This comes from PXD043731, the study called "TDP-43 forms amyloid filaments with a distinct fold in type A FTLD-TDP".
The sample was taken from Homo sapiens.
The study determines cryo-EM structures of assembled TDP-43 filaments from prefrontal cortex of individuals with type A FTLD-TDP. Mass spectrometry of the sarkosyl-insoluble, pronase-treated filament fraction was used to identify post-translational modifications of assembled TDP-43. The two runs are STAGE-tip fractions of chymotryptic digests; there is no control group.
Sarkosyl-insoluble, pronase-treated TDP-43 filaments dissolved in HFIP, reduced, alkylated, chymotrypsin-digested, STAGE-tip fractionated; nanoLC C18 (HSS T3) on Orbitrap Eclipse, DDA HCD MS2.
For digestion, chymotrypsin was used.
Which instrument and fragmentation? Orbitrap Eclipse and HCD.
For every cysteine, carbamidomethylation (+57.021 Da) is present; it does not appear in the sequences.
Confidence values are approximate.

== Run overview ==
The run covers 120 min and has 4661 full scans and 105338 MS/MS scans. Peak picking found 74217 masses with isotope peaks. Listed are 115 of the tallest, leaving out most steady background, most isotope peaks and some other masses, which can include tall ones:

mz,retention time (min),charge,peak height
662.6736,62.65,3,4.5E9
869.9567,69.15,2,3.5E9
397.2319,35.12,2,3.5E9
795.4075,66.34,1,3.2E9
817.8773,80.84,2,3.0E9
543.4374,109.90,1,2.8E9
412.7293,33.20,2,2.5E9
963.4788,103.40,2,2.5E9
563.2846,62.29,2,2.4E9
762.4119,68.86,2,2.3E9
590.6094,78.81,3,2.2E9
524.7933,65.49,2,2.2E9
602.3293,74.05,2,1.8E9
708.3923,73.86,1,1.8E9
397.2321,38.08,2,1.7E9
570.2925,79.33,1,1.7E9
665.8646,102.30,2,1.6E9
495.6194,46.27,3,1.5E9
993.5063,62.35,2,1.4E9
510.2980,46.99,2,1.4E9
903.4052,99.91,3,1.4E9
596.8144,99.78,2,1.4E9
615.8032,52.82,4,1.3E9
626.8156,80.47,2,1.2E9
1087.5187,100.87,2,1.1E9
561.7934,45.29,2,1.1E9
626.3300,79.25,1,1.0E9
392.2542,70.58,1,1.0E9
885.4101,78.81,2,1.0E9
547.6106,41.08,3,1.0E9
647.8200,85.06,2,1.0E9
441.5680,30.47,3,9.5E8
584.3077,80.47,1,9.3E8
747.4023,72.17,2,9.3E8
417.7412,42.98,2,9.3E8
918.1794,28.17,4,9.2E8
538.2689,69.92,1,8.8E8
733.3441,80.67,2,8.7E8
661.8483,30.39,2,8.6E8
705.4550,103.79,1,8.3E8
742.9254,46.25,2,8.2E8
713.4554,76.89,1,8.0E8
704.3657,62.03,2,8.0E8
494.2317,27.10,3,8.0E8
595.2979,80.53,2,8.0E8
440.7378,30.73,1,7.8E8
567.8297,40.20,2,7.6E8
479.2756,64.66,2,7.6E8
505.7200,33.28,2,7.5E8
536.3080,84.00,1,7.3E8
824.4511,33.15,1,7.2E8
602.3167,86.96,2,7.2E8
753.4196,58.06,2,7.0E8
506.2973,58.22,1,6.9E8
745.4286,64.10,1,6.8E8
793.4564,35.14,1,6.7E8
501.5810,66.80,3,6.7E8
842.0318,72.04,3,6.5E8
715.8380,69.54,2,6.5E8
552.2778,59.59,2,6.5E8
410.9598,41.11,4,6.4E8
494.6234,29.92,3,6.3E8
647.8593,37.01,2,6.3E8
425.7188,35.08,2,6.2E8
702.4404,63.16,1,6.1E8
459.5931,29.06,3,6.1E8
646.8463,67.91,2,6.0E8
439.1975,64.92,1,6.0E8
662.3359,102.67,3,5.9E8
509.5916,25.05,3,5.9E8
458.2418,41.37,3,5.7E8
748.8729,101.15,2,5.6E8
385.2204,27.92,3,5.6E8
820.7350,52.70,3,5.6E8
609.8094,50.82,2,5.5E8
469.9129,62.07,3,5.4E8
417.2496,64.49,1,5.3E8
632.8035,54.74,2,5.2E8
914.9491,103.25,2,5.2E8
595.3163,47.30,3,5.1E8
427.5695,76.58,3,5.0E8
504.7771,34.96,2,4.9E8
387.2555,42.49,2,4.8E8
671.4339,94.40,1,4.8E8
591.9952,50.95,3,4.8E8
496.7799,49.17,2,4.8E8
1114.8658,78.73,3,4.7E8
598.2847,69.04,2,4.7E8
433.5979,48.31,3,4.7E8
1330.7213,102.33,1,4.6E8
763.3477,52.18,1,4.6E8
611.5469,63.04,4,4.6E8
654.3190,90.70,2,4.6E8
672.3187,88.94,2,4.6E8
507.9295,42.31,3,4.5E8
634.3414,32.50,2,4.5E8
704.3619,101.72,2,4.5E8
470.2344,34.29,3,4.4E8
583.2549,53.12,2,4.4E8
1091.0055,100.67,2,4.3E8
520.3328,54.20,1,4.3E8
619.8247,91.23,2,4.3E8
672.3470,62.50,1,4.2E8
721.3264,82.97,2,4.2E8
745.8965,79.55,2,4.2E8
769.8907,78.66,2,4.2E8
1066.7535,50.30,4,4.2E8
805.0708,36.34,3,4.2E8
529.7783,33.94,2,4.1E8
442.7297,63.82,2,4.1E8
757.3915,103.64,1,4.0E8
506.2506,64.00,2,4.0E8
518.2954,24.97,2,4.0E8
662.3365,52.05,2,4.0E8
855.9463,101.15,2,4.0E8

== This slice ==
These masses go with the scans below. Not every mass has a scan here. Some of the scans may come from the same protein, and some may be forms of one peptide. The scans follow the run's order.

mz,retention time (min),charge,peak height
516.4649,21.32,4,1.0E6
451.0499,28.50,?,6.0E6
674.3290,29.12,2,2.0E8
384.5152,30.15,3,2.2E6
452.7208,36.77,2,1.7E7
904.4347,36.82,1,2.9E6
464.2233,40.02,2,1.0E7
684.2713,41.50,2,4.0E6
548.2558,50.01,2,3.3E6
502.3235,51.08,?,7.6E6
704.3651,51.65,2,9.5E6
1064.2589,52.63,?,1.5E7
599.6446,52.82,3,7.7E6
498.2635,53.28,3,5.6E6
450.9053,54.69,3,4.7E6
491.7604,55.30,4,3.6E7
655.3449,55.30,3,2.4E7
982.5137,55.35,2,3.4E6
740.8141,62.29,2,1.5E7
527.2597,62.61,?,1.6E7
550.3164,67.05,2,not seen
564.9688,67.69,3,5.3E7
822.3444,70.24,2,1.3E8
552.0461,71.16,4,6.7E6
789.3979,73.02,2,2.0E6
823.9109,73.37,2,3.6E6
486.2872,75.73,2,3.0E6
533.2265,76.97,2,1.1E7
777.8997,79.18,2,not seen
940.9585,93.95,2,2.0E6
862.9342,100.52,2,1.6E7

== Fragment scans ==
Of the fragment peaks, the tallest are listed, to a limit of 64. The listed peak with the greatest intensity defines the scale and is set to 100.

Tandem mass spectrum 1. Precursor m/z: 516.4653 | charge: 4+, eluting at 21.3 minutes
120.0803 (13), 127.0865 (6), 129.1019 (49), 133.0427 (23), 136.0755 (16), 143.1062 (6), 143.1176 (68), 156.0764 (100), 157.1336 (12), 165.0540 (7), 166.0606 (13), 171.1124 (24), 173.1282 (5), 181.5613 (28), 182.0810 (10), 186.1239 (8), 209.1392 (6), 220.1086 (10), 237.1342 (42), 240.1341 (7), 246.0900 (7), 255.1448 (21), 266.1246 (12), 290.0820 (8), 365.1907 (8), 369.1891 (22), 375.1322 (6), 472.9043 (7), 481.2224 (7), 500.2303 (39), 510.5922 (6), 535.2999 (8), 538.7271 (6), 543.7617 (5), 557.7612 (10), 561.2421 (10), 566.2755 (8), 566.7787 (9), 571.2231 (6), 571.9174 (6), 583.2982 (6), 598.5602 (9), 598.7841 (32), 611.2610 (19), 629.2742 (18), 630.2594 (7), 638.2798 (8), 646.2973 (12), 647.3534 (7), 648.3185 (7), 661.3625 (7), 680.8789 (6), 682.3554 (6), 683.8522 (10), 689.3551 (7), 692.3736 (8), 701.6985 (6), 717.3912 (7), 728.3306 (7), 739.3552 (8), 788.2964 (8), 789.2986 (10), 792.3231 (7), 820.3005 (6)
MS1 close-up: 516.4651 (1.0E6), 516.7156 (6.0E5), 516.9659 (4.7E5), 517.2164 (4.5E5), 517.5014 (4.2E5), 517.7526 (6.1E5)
Ions assigned: 156.0764 = y1 | 255.1448 = y2 | 369.1891 = y3 | 500.2303 = y4 | 629.2742 = y5 | 789.2986 = y6 | 598.5602 = y14(3+) | 171.1124 = b2 | 535.2999 = b5 | 739.3552 = b7 | 557.7612 = b10(2+) | 237.1342 = y2-H2O | 611.2610 = y5-H2O | 820.3005 = y13-NH3(2+) | 143.1176 = a2 | 246.0900 = int. MN | 266.1246 = int. HQ | 290.0820 = int. CE | 365.1907 = int. VHQ | 375.1322 = int. EMN | 133.0427 = immonium C(cam)
Possible peptides: {"GLVHQGM[Oxidation]KCSCCEMNVH": "99%"}
From: Protein kinase C gamma type (PRKCG, P05129)

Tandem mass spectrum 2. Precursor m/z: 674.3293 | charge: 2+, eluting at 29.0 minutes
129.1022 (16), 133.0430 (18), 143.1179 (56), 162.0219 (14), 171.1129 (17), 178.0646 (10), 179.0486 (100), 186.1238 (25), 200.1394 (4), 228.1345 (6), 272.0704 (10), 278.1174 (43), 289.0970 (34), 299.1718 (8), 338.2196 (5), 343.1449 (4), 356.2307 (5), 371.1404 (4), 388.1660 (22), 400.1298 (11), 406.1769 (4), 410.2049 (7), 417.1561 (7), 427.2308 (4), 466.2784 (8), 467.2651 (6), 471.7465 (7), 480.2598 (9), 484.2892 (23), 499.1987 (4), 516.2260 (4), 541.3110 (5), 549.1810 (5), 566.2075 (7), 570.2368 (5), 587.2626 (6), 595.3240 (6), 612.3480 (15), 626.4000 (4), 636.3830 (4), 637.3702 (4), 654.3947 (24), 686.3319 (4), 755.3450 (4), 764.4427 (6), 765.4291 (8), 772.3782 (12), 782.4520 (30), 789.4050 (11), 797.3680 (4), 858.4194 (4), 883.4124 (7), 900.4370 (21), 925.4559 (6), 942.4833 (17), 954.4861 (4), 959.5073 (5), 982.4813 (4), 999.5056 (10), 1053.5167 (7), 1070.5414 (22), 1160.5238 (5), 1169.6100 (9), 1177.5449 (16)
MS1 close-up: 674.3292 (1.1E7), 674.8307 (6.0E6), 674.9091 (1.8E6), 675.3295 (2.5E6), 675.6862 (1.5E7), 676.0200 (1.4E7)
Ions assigned: 179.0486 = y1 | 278.1174 = y2 | 406.1769 = y3 | 566.2075 = y4 | 1177.5449 = y10 | 171.1129 = b2 | 228.1345 = b3 | 356.2307 = b4 | 484.2892 = b5 | 541.3110 = b6 | 654.3947 = b7 | 782.4520 = b8 | 942.4833 = b9 | 471.7465 = b9(2+) | 1070.5414 = b10 | 1169.6100 = b11 | 388.1660 = y3-H2O | 549.1810 = y4-NH3 | 1160.5238 = y10-NH3 | 338.2196 = b4-H2O | 466.2784 = b5-H2O | 467.2651 = b5-NH3 | 636.3830 = b7-H2O | 637.3702 = b7-NH3 | 764.4427 = b8-H2O | 765.4291 = b8-NH3 | 925.4559 = b9-NH3 | 1053.5167 = b10-NH3 | 143.1179 = a2 | 200.1394 = a3 | 626.4000 = a7 | 186.1238 = int. GK | 289.0970 = int. QC | 299.1718 = int. QGL | 417.1561 = int. QCQ | 427.2308 = int. QGLQ | 516.2260 = int. QCQV | 133.0430 = immonium C(cam)
Possible peptides: {"GIGKQGLQCQVC": "99%"}
From: Protein kinase C gamma type (PRKCG, P05129)

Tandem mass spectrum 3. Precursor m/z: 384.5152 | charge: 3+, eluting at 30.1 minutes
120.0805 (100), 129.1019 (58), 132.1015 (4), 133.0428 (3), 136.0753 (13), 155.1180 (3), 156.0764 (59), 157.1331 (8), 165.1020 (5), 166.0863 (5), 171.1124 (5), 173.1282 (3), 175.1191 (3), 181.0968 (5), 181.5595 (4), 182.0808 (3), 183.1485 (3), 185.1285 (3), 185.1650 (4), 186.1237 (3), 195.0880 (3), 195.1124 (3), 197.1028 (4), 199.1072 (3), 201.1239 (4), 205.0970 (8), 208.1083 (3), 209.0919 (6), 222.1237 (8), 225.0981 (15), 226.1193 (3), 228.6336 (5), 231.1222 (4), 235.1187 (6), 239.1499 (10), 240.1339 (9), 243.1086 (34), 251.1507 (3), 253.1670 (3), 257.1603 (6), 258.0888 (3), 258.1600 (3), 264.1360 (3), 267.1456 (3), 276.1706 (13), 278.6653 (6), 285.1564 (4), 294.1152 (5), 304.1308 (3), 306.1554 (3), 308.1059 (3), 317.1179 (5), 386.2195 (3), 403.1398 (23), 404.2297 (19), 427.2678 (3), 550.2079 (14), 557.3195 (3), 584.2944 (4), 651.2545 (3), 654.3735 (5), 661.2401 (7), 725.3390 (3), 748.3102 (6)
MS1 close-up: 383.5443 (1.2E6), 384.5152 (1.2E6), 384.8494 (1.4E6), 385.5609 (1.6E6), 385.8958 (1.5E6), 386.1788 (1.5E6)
Ions assigned: 156.0764 = y1 | 243.1086 = y2 | 403.1398 = y3 | 550.2079 = y4 | 651.2545 = y5 | 748.3102 = y6 | 276.1706 = b2 | 404.2297 = b3 | 225.0981 = y2-H2O | 258.1600 = b2-H2O | 386.2195 = b3-H2O | 171.1124 = int. PT-CO | 181.0968 = int. PT-H2O | 199.1072 = int. PT | 226.1193 = int. QP | 257.1603 = int. KQ | 308.1059 = int. FC | 120.0805 = immonium F | 133.0428 = immonium C(cam)
Possible peptides: {"FKQPTFCSH": "99%"}
From: Protein kinase C gamma type (PRKCG, P05129) (or a close relative)

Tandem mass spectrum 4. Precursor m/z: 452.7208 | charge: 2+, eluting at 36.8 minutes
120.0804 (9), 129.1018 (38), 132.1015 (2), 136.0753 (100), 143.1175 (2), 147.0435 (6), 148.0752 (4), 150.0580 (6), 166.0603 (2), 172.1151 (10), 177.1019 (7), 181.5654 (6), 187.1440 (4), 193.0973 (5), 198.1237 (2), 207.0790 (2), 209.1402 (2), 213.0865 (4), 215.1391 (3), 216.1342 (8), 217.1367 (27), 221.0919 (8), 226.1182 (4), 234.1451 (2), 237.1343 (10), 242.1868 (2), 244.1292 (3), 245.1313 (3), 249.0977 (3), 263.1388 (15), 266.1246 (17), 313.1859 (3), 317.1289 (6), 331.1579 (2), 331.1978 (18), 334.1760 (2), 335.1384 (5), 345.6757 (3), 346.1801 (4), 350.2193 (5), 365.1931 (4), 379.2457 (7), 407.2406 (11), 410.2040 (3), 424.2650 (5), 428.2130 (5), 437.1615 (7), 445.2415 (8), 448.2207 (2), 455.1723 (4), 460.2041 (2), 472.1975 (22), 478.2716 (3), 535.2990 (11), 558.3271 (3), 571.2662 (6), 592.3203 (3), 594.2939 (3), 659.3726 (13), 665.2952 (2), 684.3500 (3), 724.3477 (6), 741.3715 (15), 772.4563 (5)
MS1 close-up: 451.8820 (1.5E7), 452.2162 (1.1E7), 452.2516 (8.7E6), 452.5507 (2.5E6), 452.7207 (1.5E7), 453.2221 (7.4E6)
Ions assigned: 150.0580 = y1 | 207.0790 = y2 | 335.1384 = y3 | 472.1975 = y4 | 571.2662 = y5 | 684.3500 = y6 | 741.3715 = y7 | 221.0919 = b2 | 334.1760 = b3 | 317.1289 = y3-H2O | 455.1723 = y4-NH3 | 724.3477 = y7-NH3 | 193.0973 = a2 | 350.2193 = int. LVH | 365.1931 = int. VHQ | 407.2406 = int. GLVH | 136.0753 = immonium Y
Possible peptides: {"YGLVHQGM": "99%"}
From: Protein kinase C gamma type (PRKCG, P05129)

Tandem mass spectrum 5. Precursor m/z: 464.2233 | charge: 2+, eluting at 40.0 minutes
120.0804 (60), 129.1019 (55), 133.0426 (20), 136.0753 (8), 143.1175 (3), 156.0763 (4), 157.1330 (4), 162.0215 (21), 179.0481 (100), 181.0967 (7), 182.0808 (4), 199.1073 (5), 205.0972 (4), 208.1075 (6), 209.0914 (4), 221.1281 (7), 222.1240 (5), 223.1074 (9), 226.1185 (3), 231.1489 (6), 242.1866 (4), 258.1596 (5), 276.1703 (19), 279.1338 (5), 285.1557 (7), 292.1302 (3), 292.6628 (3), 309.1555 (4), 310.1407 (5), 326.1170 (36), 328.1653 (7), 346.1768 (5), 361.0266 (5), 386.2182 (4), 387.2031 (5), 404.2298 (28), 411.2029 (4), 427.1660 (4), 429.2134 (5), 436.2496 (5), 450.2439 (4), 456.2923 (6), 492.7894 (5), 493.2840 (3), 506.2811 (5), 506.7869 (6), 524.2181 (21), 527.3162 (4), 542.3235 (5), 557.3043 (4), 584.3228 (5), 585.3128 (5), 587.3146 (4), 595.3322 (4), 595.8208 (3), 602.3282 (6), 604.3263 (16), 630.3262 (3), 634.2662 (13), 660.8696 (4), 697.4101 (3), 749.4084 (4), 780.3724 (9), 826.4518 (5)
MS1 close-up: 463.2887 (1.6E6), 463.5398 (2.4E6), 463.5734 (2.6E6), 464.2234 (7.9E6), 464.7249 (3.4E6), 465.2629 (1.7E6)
Relative to scan 3, this peptide measures about 224.09 Da lighter. Recurring here: that scan's b2 and b3. Moved by the same mass: that scan's y3 to 179.0481 (y1 here), y4 to 326.1170 (y2 here), y5 to 427.1660 (y3 here), y6 to 524.2181 (y4 here).
Ions assigned: 179.0481 = y1 | 326.1170 = y2 | 427.1660 = y3 | 524.2181 = y4 | 780.3724 = y6 | 276.1703 = b2 | 404.2298 = b3 | 602.3282 = b5 | 749.4084 = b6 | 634.2662 = y5-H2O | 258.1596 = b2-H2O | 386.2182 = b3-H2O | 387.2031 = b3-NH3 | 584.3228 = b5-H2O | 292.6628 = b5-H2O(2+) | 181.0967 = int. PT-H2O | 199.1073 = int. PT | 226.1185 = int. QP | 328.1653 = int. PTF-H2O | 346.1768 = int. PTF | 120.0804 = immonium F | 133.0426 = immonium C(cam)
Possible peptides: {"FKQPTFC": "99%"}
From: Protein kinase C gamma type (PRKCG, P05129) (or a close relative)

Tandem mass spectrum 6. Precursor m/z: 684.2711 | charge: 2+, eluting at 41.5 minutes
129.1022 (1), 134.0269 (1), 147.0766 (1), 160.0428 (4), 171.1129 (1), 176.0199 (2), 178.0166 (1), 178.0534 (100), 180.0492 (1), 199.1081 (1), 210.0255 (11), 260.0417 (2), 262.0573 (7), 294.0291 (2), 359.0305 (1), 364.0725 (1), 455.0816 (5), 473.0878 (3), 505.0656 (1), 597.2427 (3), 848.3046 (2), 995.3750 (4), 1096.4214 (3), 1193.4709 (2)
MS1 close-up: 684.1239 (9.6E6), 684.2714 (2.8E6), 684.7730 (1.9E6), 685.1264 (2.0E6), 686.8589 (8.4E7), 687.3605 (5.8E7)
Ions assigned: 848.3046 = y7 | 995.3750 = y8 | 1096.4214 = y9 | 1193.4709 = y10 | 597.2427 = y10(2+) | 147.0766 = a2
Possible peptides: {"SSPTFCDHCGSL": "90%"}
From: Protein kinase C gamma type (PRKCG, P05129) (or a close relative)

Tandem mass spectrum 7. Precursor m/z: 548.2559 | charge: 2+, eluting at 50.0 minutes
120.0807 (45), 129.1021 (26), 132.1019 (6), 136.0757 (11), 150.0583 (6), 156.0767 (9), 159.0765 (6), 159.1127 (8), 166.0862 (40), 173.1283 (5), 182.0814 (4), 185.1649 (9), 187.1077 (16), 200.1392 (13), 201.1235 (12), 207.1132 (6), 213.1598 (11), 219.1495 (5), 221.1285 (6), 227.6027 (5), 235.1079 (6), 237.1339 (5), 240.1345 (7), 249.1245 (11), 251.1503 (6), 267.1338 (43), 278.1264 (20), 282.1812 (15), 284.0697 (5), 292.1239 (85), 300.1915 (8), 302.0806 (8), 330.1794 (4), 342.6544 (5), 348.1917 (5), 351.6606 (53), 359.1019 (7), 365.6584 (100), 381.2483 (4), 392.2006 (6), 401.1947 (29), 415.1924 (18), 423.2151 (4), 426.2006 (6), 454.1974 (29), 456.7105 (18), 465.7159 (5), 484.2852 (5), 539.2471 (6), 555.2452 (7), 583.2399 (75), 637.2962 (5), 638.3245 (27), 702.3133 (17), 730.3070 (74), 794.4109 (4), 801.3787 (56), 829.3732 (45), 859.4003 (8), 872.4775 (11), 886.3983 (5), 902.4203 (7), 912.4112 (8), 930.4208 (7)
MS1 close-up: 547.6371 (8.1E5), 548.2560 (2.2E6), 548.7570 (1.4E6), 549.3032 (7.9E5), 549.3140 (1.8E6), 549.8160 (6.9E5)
Ions assigned: 166.0862 = y1 | 267.1338 = y2 | 454.1974 = b3 | 583.2399 = b4 | 292.1239 = b4(2+) | 730.3070 = b5 | 365.6584 = b5(2+) | 829.3732 = b6 | 415.1924 = b6(2+) | 930.4208 = b7 | 465.7159 = b7(2+) | 249.1245 = y2-H2O | 348.1917 = y3-H2O | 912.4112 = b7-H2O | 456.7105 = b7-H2O(2+) | 426.2006 = a3 | 555.2452 = a4 | 702.3133 = a5 | 801.3787 = a6 | 539.2471 = parent-H2O(2+) | 173.1283 = int. VT-CO | 201.1235 = int. VT | 120.0807 = immonium F
Possible peptides: {"RCHEFVTF": "99%"}
From: Protein kinase C gamma type (PRKCG, P05129) (or a close relative)

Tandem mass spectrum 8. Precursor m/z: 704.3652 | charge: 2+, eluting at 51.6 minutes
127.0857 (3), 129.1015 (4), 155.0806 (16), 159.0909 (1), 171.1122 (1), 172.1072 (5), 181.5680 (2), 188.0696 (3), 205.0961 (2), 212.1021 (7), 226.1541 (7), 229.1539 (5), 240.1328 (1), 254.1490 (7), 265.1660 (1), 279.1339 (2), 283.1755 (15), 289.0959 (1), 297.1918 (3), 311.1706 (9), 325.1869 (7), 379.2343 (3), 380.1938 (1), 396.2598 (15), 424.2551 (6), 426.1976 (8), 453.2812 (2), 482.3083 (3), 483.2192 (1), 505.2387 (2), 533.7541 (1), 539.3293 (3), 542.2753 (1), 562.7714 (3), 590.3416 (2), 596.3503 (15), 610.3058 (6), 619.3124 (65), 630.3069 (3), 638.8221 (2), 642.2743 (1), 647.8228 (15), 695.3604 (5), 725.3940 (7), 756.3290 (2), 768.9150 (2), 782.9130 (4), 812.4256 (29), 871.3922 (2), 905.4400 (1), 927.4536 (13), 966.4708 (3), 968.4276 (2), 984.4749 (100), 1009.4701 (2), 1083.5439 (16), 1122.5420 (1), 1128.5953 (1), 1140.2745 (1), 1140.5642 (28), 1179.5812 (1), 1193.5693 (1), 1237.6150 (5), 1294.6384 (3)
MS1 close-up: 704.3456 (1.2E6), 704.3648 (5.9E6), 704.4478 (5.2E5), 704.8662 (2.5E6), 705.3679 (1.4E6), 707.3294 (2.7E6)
Ions assigned: 229.1539 = y2 | 482.3083 = y4 | 539.3293 = y5 | 596.3503 = y6 | 725.3940 = y7 | 812.4256 = y8 | 927.4536 = y9 | 984.4749 = y10 | 1083.5439 = y11 | 542.2753 = y11(2+) | 1140.5642 = y12 | 1237.6150 = y13 | 619.3124 = y13(2+) | 1294.6384 = y14 | 647.8228 = y14(2+) | 171.1122 = b2 | 325.1869 = b4 | 424.2551 = b5 | 1179.5812 = b13 | 638.8221 = b14(2+) | 966.4708 = y10-H2O | 610.3058 = y13-H2O(2+) | 630.3069 = b14-NH3(2+) | 297.1918 = a4 | 396.2598 = a5 | 695.3604 = parent-H2O(2+) | 127.0857 = int. GP-CO | 155.0806 = int. GP | 212.1021 = int. GPG | 254.1490 = int. PGV | 311.1706 = int. GPGV | 426.1976 = int. PGVGD
Possible peptides: {"LGPGVGDSEGGPRPL": "99%"}
From: Protein kinase C gamma type (PRKCG, P05129)

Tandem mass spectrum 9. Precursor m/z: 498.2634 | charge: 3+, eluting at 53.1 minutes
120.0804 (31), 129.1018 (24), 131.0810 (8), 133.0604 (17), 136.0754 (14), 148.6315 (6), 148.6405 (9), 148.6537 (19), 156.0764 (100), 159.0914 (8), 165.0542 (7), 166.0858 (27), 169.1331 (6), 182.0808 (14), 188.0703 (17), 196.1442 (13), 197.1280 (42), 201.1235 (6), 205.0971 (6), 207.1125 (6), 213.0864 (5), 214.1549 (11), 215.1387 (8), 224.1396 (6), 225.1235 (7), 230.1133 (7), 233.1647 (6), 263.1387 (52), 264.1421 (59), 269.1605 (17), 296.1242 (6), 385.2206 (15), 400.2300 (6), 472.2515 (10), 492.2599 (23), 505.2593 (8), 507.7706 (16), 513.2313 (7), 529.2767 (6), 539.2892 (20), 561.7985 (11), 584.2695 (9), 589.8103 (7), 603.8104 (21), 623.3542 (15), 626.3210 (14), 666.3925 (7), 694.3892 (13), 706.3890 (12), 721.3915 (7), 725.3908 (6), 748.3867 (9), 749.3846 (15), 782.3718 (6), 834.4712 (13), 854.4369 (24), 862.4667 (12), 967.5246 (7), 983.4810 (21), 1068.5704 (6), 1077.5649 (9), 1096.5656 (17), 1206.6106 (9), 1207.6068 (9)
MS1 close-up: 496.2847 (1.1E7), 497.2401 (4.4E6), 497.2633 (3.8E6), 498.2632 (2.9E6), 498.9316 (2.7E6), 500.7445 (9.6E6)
Ions assigned: 156.0764 = y1 | 269.1605 = y2 | 513.2313 = y4 | 584.2695 = y5 | 782.3718 = y7 | 505.2593 = y9(2+) | 561.7985 = y10(2+) | 626.3210 = y11(2+) | 224.1396 = b2-H2O | 225.1235 = b2-NH3 | 623.3542 = b5-NH3 | 694.3892 = b6-NH3 | 1077.5649 = b10-H2O | 539.2892 = b10-H2O(2+) | 1206.6106 = b11-H2O | 1207.6068 = b11-NH3 | 603.8104 = b11-H2O(2+) | 214.1549 = a2 | 492.2599 = parent-H2O(3+)
Possible peptides: {"QLEIRAPTADEIH": "99%"}
From: Protein kinase C gamma type (PRKCG, P05129)

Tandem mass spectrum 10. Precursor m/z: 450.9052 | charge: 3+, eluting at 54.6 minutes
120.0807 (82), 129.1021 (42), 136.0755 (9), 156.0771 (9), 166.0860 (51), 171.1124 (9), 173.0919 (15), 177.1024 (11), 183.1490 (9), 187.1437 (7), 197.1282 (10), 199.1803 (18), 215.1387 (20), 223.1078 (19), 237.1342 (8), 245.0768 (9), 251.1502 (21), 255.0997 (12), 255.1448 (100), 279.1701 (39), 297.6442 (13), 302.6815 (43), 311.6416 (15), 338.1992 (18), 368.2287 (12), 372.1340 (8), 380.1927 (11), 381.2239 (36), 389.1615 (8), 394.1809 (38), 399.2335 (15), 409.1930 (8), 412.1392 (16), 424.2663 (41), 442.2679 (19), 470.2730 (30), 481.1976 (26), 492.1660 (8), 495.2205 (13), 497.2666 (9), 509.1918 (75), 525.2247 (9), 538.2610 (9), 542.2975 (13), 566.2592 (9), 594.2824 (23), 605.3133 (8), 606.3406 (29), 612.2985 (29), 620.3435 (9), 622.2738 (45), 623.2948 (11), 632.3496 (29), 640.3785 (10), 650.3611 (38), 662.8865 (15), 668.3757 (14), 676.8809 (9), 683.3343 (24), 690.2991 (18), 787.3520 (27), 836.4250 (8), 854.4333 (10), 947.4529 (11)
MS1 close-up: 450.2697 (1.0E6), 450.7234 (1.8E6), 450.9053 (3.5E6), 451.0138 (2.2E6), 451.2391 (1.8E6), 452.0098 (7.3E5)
Ions assigned: 255.1448 = y2 | 368.2287 = y3 | 497.2666 = y4 | 612.2985 = y5 | 683.3343 = y6 | 399.2335 = b3 | 470.2730 = b4 | 668.3757 = b6 | 854.4333 = b8 | 237.1342 = y2-H2O | 594.2824 = y5-H2O | 297.6442 = y5-H2O(2+) | 381.2239 = b3-H2O | 650.3611 = b6-H2O | 836.4250 = b8-H2O | 215.1387 = a2 | 640.3785 = a6 | 380.1927 = int. EIH | 495.2205 = int. DEIH
Possible peptides: {"EIRAPTADEIHV": "99%"}
From: Protein kinase C gamma type (PRKCG, P05129)

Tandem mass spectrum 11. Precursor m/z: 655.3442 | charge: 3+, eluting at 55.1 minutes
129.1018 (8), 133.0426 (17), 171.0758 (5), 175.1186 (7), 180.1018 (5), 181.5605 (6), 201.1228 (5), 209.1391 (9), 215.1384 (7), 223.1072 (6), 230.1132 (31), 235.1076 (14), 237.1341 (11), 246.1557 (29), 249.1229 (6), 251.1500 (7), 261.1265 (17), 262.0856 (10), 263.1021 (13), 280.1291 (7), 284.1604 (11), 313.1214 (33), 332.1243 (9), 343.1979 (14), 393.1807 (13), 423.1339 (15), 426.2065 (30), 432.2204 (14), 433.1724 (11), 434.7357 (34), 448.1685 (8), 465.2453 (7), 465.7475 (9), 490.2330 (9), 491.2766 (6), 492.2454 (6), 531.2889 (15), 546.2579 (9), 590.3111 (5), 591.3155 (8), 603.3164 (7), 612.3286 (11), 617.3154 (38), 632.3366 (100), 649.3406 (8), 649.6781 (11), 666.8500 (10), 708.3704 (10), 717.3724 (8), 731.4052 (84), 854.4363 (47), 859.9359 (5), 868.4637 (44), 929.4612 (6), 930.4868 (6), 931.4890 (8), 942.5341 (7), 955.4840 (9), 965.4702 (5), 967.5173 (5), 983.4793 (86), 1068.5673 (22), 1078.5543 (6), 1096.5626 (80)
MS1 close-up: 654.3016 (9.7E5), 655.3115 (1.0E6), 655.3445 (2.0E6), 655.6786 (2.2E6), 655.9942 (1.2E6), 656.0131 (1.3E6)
Ions assigned: 175.1186 = y1 | 246.1557 = y2 | 432.2204 = y4 | 531.2889 = y5 | 632.3366 = y6 | 731.4052 = y7 | 868.4637 = y8 | 434.7357 = y8(2+) | 491.2766 = y9(2+) | 612.3286 = y17(3+) | 854.4363 = b8 | 983.4793 = b9 | 492.2454 = b9(2+) | 1096.5626 = b10 | 617.3154 = b11(2+) | 666.8500 = b12(2+) | 717.3724 = b13(2+) | 859.9359 = b16(2+) | 965.4702 = b9-H2O | 1078.5543 = b10-H2O | 708.3704 = b13-H2O(2+) | 215.1384 = a2 | 955.4840 = a9 | 1068.5673 = a10 | 649.3406 = parent-H2O(3+) | 201.1228 = int. VT | 209.1391 = int. HV-CO | 237.1341 = int. HV | 251.1500 = int. IH | 649.6781 = parent-H2O(3+)+i
Possible peptides: {"EIRAPTADEIHVTVGEAR": "99%"}
From: Protein kinase C gamma type (PRKCG, P05129)

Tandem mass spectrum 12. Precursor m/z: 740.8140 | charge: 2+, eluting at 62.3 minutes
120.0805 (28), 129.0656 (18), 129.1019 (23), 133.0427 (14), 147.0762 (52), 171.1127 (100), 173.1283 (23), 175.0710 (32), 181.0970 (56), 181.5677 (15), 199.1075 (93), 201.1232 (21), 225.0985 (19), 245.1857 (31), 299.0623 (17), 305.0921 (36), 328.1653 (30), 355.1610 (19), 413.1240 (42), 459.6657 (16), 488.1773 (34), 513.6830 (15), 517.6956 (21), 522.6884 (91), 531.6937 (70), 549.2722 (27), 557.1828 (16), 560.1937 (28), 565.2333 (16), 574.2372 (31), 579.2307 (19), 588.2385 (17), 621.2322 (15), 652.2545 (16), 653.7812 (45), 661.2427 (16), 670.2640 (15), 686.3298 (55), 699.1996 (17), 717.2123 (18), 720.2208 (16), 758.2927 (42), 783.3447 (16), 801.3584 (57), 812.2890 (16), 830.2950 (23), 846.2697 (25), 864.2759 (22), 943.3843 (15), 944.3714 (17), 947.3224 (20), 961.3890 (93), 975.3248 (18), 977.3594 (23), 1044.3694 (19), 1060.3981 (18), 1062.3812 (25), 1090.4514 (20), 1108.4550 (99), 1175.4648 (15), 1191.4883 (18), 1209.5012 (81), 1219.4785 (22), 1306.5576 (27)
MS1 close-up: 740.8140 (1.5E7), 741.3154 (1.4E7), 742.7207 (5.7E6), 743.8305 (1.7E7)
Relative to scan 6, the neutral mass is about 113.09 Da heavier. Shifted by that mass, divided by the ion's charge: scan 6's y7 to 961.3890 (y8 here), y8 to 1108.4550 (y9 here), y9 to 1209.5012 (y10 here), y10 to 1306.5576 (y11 here), y10(2+) to 653.7812 (y11(2+) here).
Ions assigned: 245.1857 = y2 | 549.2722 = y5 | 686.3298 = y6 | 801.3584 = y7 | 961.3890 = y8 | 1108.4550 = y9 | 1209.5012 = y10 | 1306.5576 = y11 | 653.7812 = y11(2+) | 175.0710 = b2 | 783.3447 = y7-H2O | 943.3843 = y8-H2O | 1090.4514 = y9-H2O | 1191.4883 = y10-H2O | 355.1610 = b4-H2O | 147.0762 = a2 | 305.0921 = int. CGS | 413.1240 = int. CDH | 560.1937 = int. FCDH | 621.2322 = int. PTFCD | 758.2927 = int. PTFCDH | 120.0805 = immonium F | 133.0427 = immonium C(cam)
Possible peptides: {"SSPTFCDHCGSLL": "99%"}
From: Protein kinase C gamma type (PRKCG, P05129) (or a close relative)

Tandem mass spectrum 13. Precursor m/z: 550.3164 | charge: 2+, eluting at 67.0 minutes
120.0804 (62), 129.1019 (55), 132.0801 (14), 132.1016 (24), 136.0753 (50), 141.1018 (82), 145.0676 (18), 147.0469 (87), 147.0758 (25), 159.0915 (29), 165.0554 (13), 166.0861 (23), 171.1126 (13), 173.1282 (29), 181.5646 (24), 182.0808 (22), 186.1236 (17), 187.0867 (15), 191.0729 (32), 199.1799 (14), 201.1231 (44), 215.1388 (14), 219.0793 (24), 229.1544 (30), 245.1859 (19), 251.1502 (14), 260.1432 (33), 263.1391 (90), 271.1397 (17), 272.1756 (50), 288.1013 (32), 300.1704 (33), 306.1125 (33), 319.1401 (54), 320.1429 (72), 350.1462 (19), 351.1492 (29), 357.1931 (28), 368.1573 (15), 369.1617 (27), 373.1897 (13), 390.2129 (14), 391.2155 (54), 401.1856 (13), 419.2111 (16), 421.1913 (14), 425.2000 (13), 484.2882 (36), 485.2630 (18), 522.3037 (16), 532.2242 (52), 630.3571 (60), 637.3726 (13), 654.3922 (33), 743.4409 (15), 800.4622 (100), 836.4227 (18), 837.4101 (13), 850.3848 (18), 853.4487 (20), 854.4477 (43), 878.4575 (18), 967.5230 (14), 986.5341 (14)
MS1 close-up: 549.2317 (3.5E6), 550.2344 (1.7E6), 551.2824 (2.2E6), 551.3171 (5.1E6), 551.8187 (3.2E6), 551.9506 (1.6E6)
Ions assigned: 147.0758 = y1 | 630.3571 = y6 | 743.4409 = y7 | 800.4622 = y8 | 986.5341 = y9 | 300.1704 = b2 | 357.1931 = b3 | 485.2630 = y9-NH3(2+) | 272.1756 = a2 | 159.0915 = immonium W
Possible peptides: {"IWGIGKQGLQ": "99%"}
From: Protein kinase C gamma type (PRKCG, P05129)

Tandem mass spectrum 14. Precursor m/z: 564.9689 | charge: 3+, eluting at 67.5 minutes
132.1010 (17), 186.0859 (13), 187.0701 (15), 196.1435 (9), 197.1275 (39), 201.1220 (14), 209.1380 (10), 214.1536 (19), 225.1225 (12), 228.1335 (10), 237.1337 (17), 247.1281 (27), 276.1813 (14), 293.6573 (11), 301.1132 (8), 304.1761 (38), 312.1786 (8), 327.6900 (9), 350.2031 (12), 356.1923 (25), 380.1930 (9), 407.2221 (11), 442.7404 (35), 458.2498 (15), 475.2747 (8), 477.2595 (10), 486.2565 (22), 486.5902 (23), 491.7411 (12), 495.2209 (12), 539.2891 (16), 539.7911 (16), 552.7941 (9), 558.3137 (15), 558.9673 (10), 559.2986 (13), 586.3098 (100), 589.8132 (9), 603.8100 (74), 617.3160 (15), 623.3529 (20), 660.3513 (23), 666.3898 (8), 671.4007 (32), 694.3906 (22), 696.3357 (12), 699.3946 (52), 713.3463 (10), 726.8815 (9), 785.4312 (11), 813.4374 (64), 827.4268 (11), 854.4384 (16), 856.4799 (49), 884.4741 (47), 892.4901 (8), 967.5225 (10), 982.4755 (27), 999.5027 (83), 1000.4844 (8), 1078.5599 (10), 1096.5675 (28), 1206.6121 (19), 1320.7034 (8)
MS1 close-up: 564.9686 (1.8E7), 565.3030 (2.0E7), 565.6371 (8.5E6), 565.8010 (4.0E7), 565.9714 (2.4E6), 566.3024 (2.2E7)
Relative to scan 9, this peptide measures about 200.12 Da heavier. Moved by the same mass: that scan's y1 to 356.1923 (y3 here), y4 to 713.3463 (y6 here), y7 to 982.4755 (y9 here).
Ions assigned: 356.1923 = y3 | 713.3463 = y6 | 982.4755 = y9 | 491.7411 = y9(2+) | 201.1220 = y2-H2O | 225.1225 = b2-NH3 | 623.3529 = b5-NH3 | 312.1786 = b5-NH3(2+) | 694.3906 = b6-NH3 | 892.4901 = b8-NH3 | 1078.5599 = b10-NH3 | 539.2891 = b10-H2O(2+) | 1206.6121 = b11-H2O | 603.8100 = b11-H2O(2+) | 1320.7034 = b12-NH3 | 660.3513 = b12-H2O(2+) | 214.1536 = a2 | 558.9673 = parent-H2O(3+) | 559.2986 = parent-NH3(3+) | 380.1930 = int. EIH | 495.2209 = int. DEIH | 539.7911 = b10-H2O(2+)+i
Possible peptides: {"QLEIRAPTADEIHVT": "60%"}
From: Protein kinase C gamma type (PRKCG, P05129), if the peptide is right

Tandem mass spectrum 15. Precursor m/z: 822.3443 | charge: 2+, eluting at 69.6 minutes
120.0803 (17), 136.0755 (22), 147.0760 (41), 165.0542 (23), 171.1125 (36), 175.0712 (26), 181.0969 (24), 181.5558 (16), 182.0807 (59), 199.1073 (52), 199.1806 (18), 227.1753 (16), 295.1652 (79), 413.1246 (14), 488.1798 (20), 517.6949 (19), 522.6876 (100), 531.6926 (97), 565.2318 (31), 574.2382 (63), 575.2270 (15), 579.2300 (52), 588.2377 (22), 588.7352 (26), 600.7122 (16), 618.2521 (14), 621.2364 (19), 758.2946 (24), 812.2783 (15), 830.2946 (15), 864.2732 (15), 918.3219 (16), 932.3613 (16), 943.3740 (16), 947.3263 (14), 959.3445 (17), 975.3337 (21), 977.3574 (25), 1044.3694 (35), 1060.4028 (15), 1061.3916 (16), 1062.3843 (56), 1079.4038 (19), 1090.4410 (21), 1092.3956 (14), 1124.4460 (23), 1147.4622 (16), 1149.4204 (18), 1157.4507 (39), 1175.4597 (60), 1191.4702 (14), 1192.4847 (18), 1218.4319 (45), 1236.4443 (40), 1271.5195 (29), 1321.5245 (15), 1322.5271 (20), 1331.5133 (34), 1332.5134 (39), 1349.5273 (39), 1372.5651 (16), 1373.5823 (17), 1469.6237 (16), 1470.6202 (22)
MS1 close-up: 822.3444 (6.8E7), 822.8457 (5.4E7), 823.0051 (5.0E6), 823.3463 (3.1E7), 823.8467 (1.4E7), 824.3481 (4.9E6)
Compared with scan 12, this peptide measures about 163.06 Da heavier. Shared peaks include scan 12's b2. Moved by the same mass: that scan's y8 to 1124.4460 (y9 here), y9 to 1271.5195 (y10 here), y10 to 1372.5651 (y11 here), y11 to 1469.6237 (y12 here).
Ions assigned: 182.0807 = y1 | 295.1652 = y2 | 1124.4460 = y9 | 1271.5195 = y10 | 1372.5651 = y11 | 1469.6237 = y12 | 175.0712 = b2 | 932.3613 = b8 | 1092.3956 = b9 | 1149.4204 = b10 | 1236.4443 = b11 | 1349.5273 = b12 | 1218.4319 = b11-H2O | 1331.5133 = b12-H2O | 147.0760 = a2 | 1321.5245 = a12 | 413.1246 = int. CDH | 621.2364 = int. PTFCD | 758.2946 = int. PTFCDH | 120.0803 = immonium F | 136.0755 = immonium Y | 1322.5271 = a12+i | 1332.5134 = b12-H2O+i | 1470.6202 = y12+i
Possible peptides: {"SSPTFCDHCGSLLY": "99%"}
From: Protein kinase C gamma type (PRKCG, P05129) (or a close relative)

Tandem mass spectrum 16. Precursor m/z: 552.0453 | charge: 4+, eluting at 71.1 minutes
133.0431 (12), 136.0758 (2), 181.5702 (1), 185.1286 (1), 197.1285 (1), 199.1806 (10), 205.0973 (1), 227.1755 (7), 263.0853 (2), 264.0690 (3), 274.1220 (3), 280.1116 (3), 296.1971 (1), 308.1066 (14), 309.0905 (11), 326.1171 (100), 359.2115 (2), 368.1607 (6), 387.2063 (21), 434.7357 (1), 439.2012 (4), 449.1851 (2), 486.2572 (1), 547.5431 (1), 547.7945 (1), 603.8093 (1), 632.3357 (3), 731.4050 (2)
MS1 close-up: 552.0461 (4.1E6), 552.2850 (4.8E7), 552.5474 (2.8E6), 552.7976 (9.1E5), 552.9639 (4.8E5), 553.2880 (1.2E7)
Against scan 11, the neutral mass is about 241.14 Da heavier. The peaks in common include scan 11's y6, y7 and y8(2+).
Ions assigned: 632.3357 = y6 | 731.4050 = y7 | 434.7357 = y8(2+) | 603.8093 = b11-H2O(2+) | 547.5431 = parent-H2O(4+) | 547.7945 = parent-NH3(4+)
Possible peptides: {"QLEIRAPTADEIHVTVGEAR": "60%", "CIDLIERPANPPGVLALLDE": "10%"}
Another sequence also explains some of the peaks.
From: Protein kinase C gamma type (PRKCG, P05129), if the peptide is right

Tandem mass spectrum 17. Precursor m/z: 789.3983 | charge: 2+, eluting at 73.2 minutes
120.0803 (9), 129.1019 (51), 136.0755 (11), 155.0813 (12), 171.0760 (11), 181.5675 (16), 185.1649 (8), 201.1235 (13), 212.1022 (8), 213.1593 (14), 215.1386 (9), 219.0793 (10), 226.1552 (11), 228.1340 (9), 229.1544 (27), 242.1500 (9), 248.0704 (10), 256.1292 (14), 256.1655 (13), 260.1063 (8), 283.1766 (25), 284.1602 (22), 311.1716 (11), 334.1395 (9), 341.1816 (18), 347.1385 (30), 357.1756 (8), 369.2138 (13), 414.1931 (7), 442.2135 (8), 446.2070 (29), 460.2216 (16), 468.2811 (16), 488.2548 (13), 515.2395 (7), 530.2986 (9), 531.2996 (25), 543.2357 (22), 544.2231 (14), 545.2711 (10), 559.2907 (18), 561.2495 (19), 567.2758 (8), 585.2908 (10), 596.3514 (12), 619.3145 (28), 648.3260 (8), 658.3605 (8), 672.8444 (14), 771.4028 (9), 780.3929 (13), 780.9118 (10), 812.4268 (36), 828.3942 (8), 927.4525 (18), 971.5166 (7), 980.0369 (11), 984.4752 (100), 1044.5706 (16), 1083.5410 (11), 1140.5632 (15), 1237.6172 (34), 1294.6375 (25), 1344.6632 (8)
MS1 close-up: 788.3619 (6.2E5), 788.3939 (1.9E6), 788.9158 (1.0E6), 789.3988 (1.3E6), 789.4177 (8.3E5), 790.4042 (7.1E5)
Compared with scan 8, this peptide measures about 170.07 Da heavier. Shared peaks include scan 8's y8, y9, y10, y11, y12, y13, y13(2+) and y14. Moved by the same mass: scan 8's b2 to 341.1816 (b4 here).
Ions assigned: 229.1544 = y2 | 596.3514 = y6 | 812.4268 = y8 | 927.4525 = y9 | 984.4752 = y10 | 1083.5410 = y11 | 1140.5632 = y12 | 1237.6172 = y13 | 619.3145 = y13(2+) | 1294.6375 = y14 | 171.0760 = b2 | 284.1602 = b3 | 341.1816 = b4 | 256.1655 = a3 | 780.3929 = parent-H2O(2+) | 212.1022 = int. GPG | 228.1340 = int. GLG | 311.1716 = int. GPGV
Possible peptides: {"[Acetyl]-AGLGPGVGDSEGGPRPL": "99%"}
From: Protein kinase C gamma type (PRKCG, P05129)

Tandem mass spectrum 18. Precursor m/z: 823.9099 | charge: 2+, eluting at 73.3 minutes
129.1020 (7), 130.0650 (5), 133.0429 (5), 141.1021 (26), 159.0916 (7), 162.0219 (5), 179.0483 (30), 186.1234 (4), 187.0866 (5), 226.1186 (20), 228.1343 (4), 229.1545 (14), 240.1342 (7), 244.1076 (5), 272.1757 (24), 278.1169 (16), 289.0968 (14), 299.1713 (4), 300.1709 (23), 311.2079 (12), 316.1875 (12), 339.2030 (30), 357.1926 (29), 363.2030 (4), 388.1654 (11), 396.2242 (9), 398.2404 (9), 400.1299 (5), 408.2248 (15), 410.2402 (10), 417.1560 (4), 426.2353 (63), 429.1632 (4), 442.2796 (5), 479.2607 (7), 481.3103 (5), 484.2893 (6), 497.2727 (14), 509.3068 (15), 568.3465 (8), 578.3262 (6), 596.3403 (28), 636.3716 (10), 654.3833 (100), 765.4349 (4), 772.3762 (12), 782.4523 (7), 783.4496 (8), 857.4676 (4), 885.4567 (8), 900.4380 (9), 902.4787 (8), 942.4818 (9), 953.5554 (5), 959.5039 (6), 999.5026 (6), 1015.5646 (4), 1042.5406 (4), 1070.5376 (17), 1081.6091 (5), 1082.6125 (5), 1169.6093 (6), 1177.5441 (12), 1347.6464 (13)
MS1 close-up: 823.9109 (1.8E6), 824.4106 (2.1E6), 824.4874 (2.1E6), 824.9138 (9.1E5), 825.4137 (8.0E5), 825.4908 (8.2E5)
Against scan 2, this peptide measures about 299.16 Da heavier. The peaks in common include that scan's y1, y2 and y10. Moved by the same mass: scan 2's b5 to 783.4496 (b7 here), b7 to 953.5554 (b9 here), b8 to 1081.6091 (b10 here).
Ions assigned: 179.0483 = y1 | 278.1169 = y2 | 1177.5441 = y10 | 1347.6464 = y12 | 300.1709 = b2 | 357.1926 = b3 | 783.4496 = b7 | 953.5554 = b9 | 1081.6091 = b10 | 388.1654 = y3-H2O | 765.4349 = b7-H2O | 272.1757 = a2 | 228.1343 = int. GIG | 299.1713 = int. QGL | 417.1560 = int. QCQ | 133.0429 = immonium C(cam) | 159.0916 = immonium W | 1082.6125 = b10+i
Possible peptides: {"IWGIGKQGLQCQVC": "99%"}
From: Protein kinase C gamma type (PRKCG, P05129)

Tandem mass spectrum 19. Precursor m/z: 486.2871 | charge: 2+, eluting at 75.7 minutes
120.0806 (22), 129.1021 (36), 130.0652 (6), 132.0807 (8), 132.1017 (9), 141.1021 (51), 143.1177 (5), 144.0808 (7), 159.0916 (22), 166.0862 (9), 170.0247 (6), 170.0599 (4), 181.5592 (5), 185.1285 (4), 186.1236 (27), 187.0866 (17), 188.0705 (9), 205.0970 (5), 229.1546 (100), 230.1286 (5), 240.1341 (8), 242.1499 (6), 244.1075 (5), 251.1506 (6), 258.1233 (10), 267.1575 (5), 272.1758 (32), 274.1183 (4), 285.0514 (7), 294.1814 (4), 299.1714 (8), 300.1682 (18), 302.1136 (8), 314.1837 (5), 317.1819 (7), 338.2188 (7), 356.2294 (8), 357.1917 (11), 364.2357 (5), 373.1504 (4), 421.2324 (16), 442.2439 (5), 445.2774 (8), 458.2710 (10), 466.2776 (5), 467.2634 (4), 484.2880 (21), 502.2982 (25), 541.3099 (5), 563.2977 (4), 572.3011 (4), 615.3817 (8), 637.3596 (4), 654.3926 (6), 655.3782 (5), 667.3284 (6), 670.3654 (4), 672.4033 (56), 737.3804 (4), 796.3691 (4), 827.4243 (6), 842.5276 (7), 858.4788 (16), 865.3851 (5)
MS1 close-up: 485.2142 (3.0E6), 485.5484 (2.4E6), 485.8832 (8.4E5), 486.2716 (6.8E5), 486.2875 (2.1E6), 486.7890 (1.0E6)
Compared with scan 13, this peptide measures about 128.06 Da lighter. The peaks in common include scan 13's b2 and b3. Shifted by that mass: that scan's y6 to 502.2982 (y5 here), y7 to 615.3817 (y6 here), y8 to 672.4033 (y7 here), y9 to 858.4788 (y8 here).
Ions assigned: 132.1017 = y1 | 317.1819 = y3 | 445.2774 = y4 | 502.2982 = y5 | 615.3817 = y6 | 672.4033 = y7 | 858.4788 = y8 | 300.1682 = b2 | 357.1917 = b3 | 299.1714 = y3-H2O | 655.3782 = y7-NH3 | 421.2324 = y8-NH3(2+) | 272.1758 = a2 | 314.1837 = int. GKQ | 356.2294 = int. GIGK | 159.0916 = immonium W
Possible peptides: {"IWGIGKQGL": "99%"}
From: Protein kinase C gamma type (PRKCG, P05129)

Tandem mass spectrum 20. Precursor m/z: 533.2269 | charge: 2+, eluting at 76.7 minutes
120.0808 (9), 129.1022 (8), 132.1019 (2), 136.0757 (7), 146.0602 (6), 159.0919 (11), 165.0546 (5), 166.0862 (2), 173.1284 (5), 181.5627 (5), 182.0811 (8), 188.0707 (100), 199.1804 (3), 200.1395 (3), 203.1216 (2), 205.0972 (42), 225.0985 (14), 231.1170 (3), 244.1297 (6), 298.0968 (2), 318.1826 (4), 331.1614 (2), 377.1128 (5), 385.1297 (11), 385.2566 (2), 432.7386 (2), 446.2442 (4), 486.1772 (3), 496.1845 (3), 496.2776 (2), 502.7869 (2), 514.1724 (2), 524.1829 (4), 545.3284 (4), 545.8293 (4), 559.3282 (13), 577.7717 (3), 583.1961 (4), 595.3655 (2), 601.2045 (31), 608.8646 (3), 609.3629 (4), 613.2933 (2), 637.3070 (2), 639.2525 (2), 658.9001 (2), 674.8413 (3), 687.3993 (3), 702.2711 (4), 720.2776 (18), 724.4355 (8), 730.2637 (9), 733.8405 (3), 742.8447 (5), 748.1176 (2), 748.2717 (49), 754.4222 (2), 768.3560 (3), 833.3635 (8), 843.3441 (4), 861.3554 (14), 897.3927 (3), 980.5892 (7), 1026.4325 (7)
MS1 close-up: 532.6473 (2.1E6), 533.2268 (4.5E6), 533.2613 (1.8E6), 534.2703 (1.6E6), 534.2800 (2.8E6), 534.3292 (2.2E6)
Ions assigned: 205.0972 = y1 | 318.1826 = y2 | 225.0985 = b2 | 385.1297 = b3 | 486.1772 = b4 | 601.2045 = b5 | 748.2717 = b6 | 861.3554 = b7 | 583.1961 = b5-H2O | 730.2637 = b6-H2O | 843.3441 = b7-H2O | 720.2776 = a6 | 833.3635 = a7 | 298.0968 = int. HC | 377.1128 = int. CTD | 514.1724 = int. HCTD | 524.1829 = int. CTDF | 120.0808 = immonium F | 159.0919 = immonium W
Possible peptides: {"SHCTDFIW": "99%"}
From: Protein kinase C gamma type (PRKCG, P05129) (or a close relative)

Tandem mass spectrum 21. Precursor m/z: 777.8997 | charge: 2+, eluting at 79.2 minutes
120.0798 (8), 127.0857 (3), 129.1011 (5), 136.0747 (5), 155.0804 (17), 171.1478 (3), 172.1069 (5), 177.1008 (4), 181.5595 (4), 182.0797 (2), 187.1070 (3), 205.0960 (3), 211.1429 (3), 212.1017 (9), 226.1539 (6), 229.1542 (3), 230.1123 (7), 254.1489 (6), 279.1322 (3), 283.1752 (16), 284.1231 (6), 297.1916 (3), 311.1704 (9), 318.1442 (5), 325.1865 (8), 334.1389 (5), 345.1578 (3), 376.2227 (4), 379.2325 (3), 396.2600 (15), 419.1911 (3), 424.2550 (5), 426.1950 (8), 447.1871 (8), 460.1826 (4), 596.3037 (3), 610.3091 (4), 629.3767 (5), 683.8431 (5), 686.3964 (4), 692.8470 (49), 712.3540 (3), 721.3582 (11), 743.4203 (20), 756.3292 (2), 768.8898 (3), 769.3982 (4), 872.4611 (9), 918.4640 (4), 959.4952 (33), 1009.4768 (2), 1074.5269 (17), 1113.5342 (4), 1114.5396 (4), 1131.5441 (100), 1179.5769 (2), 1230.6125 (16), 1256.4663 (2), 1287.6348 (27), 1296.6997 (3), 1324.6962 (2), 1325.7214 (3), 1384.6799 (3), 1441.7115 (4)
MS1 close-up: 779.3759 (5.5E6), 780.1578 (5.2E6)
Relative to scan 8, this peptide measures about 147.07 Da heavier. Recurring here: scan 8's b4, b5 and b13. Shifted by that mass: that scan's y2 to 376.2227 (y3 here), y4 to 629.3767 (y5 here), y5 to 686.3964 (y6 here), y6 to 743.4203 (y7 here), y7 to 872.4611 (y8 here).
Ions assigned: 376.2227 = y3 | 629.3767 = y5 | 686.3964 = y6 | 743.4203 = y7 | 872.4611 = y8 | 959.4952 = y9 | 1074.5269 = y10 | 1131.5441 = y11 | 1230.6125 = y12 | 1287.6348 = y13 | 1384.6799 = y14 | 692.8470 = y14(2+) | 1441.7115 = y15 | 721.3582 = y15(2+) | 325.1865 = b4 | 424.2550 = b5 | 596.3037 = b7 | 1179.5769 = b13 | 1113.5342 = y11-H2O | 683.8431 = y14-H2O(2+) | 712.3540 = y15-H2O(2+) | 297.1916 = a4 | 396.2600 = a5 | 768.8898 = parent-H2O(2+) | 127.0857 = int. GP-CO | 155.0804 = int. GP | 211.1429 = int. PL | 212.1017 = int. GPG | 254.1489 = int. PGV | 311.1704 = int. GPGV | 120.0798 = immonium F | 769.3982 = parent-H2O(2+)+i | 1114.5396 = y11-H2O+i
Possible peptides: {"LGPGVGDSEGGPRPLF": "99%"}
From: Protein kinase C gamma type (PRKCG, P05129)

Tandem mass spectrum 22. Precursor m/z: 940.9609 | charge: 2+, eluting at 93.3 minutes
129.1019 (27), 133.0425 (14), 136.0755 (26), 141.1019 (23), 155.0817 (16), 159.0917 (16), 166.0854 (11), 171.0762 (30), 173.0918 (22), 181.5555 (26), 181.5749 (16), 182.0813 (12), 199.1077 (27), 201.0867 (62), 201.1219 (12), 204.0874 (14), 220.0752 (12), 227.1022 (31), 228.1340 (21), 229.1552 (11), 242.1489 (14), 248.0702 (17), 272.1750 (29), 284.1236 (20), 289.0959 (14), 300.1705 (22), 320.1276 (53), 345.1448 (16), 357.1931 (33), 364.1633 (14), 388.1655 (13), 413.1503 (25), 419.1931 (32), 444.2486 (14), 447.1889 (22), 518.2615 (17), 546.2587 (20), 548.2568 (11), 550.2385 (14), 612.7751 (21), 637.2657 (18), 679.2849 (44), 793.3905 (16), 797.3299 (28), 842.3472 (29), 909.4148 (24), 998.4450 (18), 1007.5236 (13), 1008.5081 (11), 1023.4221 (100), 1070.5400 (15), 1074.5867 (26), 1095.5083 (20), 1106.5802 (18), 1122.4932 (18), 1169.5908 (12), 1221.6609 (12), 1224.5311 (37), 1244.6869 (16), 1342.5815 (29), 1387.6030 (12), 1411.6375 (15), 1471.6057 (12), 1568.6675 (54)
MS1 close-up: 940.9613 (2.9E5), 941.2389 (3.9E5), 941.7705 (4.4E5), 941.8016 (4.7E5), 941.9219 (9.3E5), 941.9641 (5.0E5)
Relative to scan 18, the neutral mass is about 234.10 Da heavier. Recurring here: scan 18's b2 and b3. Moved by the same mass: scan 18's y1 to 413.1503 (y3 here), y10 to 1411.6375 (y12 here).
Ions assigned: 166.0854 = y1 | 413.1503 = y3 | 1411.6375 = y12 | 300.1705 = b2 | 357.1931 = b3 | 1023.4221 = y8-H2O | 272.1750 = a2 | 133.0425 = immonium C(cam) | 159.0917 = immonium W
Possible peptides: {"IWGIGKQGLQCQVCSF": "90%"}
From: Protein kinase C gamma type (PRKCG, P05129)

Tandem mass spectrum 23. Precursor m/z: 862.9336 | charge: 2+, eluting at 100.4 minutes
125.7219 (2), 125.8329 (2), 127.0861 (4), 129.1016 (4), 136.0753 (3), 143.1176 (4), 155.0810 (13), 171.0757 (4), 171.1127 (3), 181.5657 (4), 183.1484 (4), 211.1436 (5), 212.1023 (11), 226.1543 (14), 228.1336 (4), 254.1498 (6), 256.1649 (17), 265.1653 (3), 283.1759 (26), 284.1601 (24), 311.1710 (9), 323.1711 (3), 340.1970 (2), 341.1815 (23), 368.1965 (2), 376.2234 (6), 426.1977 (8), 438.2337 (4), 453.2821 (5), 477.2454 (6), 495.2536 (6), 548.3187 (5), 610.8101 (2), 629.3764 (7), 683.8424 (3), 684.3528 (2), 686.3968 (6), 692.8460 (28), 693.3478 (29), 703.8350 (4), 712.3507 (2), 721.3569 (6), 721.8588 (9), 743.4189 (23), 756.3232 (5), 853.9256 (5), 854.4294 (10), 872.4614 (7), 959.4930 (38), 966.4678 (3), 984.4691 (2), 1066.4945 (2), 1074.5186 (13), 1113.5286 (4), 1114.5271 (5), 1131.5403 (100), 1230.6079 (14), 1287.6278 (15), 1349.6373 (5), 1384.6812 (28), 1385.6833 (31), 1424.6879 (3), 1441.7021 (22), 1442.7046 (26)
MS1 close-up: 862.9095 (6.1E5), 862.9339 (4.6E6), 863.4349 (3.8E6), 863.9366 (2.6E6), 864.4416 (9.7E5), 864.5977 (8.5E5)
Against scan 17, the neutral mass is about 147.07 Da heavier. Shared peaks include that scan's b2, b3 and b4. Moved by the same mass: that scan's y2 to 376.2234 (y3 here), y6 to 743.4189 (y7 here), y8 to 959.4930 (y9 here), y9 to 1074.5186 (y10 here), y10 to 1131.5403 (y11 here).
Ions assigned: 376.2234 = y3 | 629.3764 = y5 | 686.3968 = y6 | 743.4189 = y7 | 872.4614 = y8 | 959.4930 = y9 | 1074.5186 = y10 | 1131.5403 = y11 | 1230.6079 = y12 | 1287.6278 = y13 | 1384.6812 = y14 | 692.8460 = y14(2+) | 1441.7021 = y15 | 721.3569 = y15(2+) | 171.0757 = b2 | 284.1601 = b3 | 341.1815 = b4 | 438.2337 = b5 | 495.2536 = b6 | 1349.6373 = b15 | 1113.5286 = y11-H2O | 683.8424 = y14-H2O(2+) | 1424.6879 = y15-NH3 | 712.3507 = y15-H2O(2+) | 323.1711 = b4-H2O | 477.2454 = b6-H2O | 256.1649 = a3 | 853.9256 = parent-H2O(2+) | 127.0861 = int. GP-CO | 143.1176 = int. GL-CO | 155.0810 = int. GP | 171.1127 = int. GL | 183.1484 = int. PL-CO | 211.1436 = int. PL | 212.1023 = int. GPG | 228.1336 = int. GLG | 254.1498 = int. PGV | 311.1710 = int. GPGV | 426.1977 = int. PGVGD | 693.3478 = y14(2+)+i | 721.8588 = y15(2+)+i | 854.4294 = parent-H2O(2+)+i | 1114.5271 = y11-H2O+i | 1385.6833 = y14+i | 1442.7046 = y15+i
Possible peptides: {"[Acetyl]-AGLGPGVGDSEGGPRPLF": "99%"}
From: Protein kinase C gamma type (PRKCG, P05129)

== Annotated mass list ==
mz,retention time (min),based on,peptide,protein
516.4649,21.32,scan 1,GLVHQGM[Oxidation]KCSCCEMNVH,PRKCG
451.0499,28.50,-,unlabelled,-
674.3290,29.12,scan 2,GIGKQGLQCQVC,PRKCG
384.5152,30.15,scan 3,FKQPTFCSH,PRKCG (or a close relative)
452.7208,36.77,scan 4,YGLVHQGM,PRKCG
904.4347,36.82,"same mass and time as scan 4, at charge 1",YGLVHQGM,PRKCG
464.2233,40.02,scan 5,FKQPTFC,PRKCG (or a close relative)
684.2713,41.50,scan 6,SSPTFCDHCGSL,PRKCG (or a close relative)
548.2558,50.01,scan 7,RCHEFVTF,PRKCG (or a close relative)
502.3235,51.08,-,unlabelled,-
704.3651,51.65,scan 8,LGPGVGDSEGGPRPL,PRKCG
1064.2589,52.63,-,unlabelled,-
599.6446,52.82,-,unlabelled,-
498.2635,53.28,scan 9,QLEIRAPTADEIH,PRKCG
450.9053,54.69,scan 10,EIRAPTADEIHV,PRKCG
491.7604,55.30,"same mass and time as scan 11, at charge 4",EIRAPTADEIHVTVGEAR,PRKCG
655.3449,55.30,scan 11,EIRAPTADEIHVTVGEAR,PRKCG
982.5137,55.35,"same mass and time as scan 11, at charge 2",EIRAPTADEIHVTVGEAR,PRKCG
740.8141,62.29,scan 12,SSPTFCDHCGSLL,PRKCG (or a close relative)
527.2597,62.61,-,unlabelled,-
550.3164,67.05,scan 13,IWGIGKQGLQ,PRKCG
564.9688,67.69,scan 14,QLEIRAPTADEIHVT (uncertain),"PRKCG, if the peptide is right"
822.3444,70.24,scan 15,SSPTFCDHCGSLLY,PRKCG (or a close relative)
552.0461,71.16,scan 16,QLEIRAPTADEIHVTVGEAR (uncertain),"PRKCG, if the peptide is right"
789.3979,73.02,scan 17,[Acetyl]-AGLGPGVGDSEGGPRPL,PRKCG
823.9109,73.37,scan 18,IWGIGKQGLQCQVC,PRKCG
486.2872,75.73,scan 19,IWGIGKQGL,PRKCG
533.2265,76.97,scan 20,SHCTDFIW,PRKCG (or a close relative)
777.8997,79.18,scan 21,LGPGVGDSEGGPRPLF,PRKCG
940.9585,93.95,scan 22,IWGIGKQGLQCQVCSF,PRKCG
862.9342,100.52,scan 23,[Acetyl]-AGLGPGVGDSEGGPRPLF,PRKCG

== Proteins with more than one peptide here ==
- Scans 1, 2, 3, 4, 5, 6, 7, 8, 9, 10, 11, 12, 13, 15, 17, 18, 19, 20, 21, 22 and 23: 21 peptides of Protein kinase C gamma type (PRKCG, P05129). These scans cover residues 2-19, 43-71, 76-83, 109-139 and 162-181 of its 697 residues. 7 of the peptides could also come from a close relative. Scans 14 and 16 may belong here too.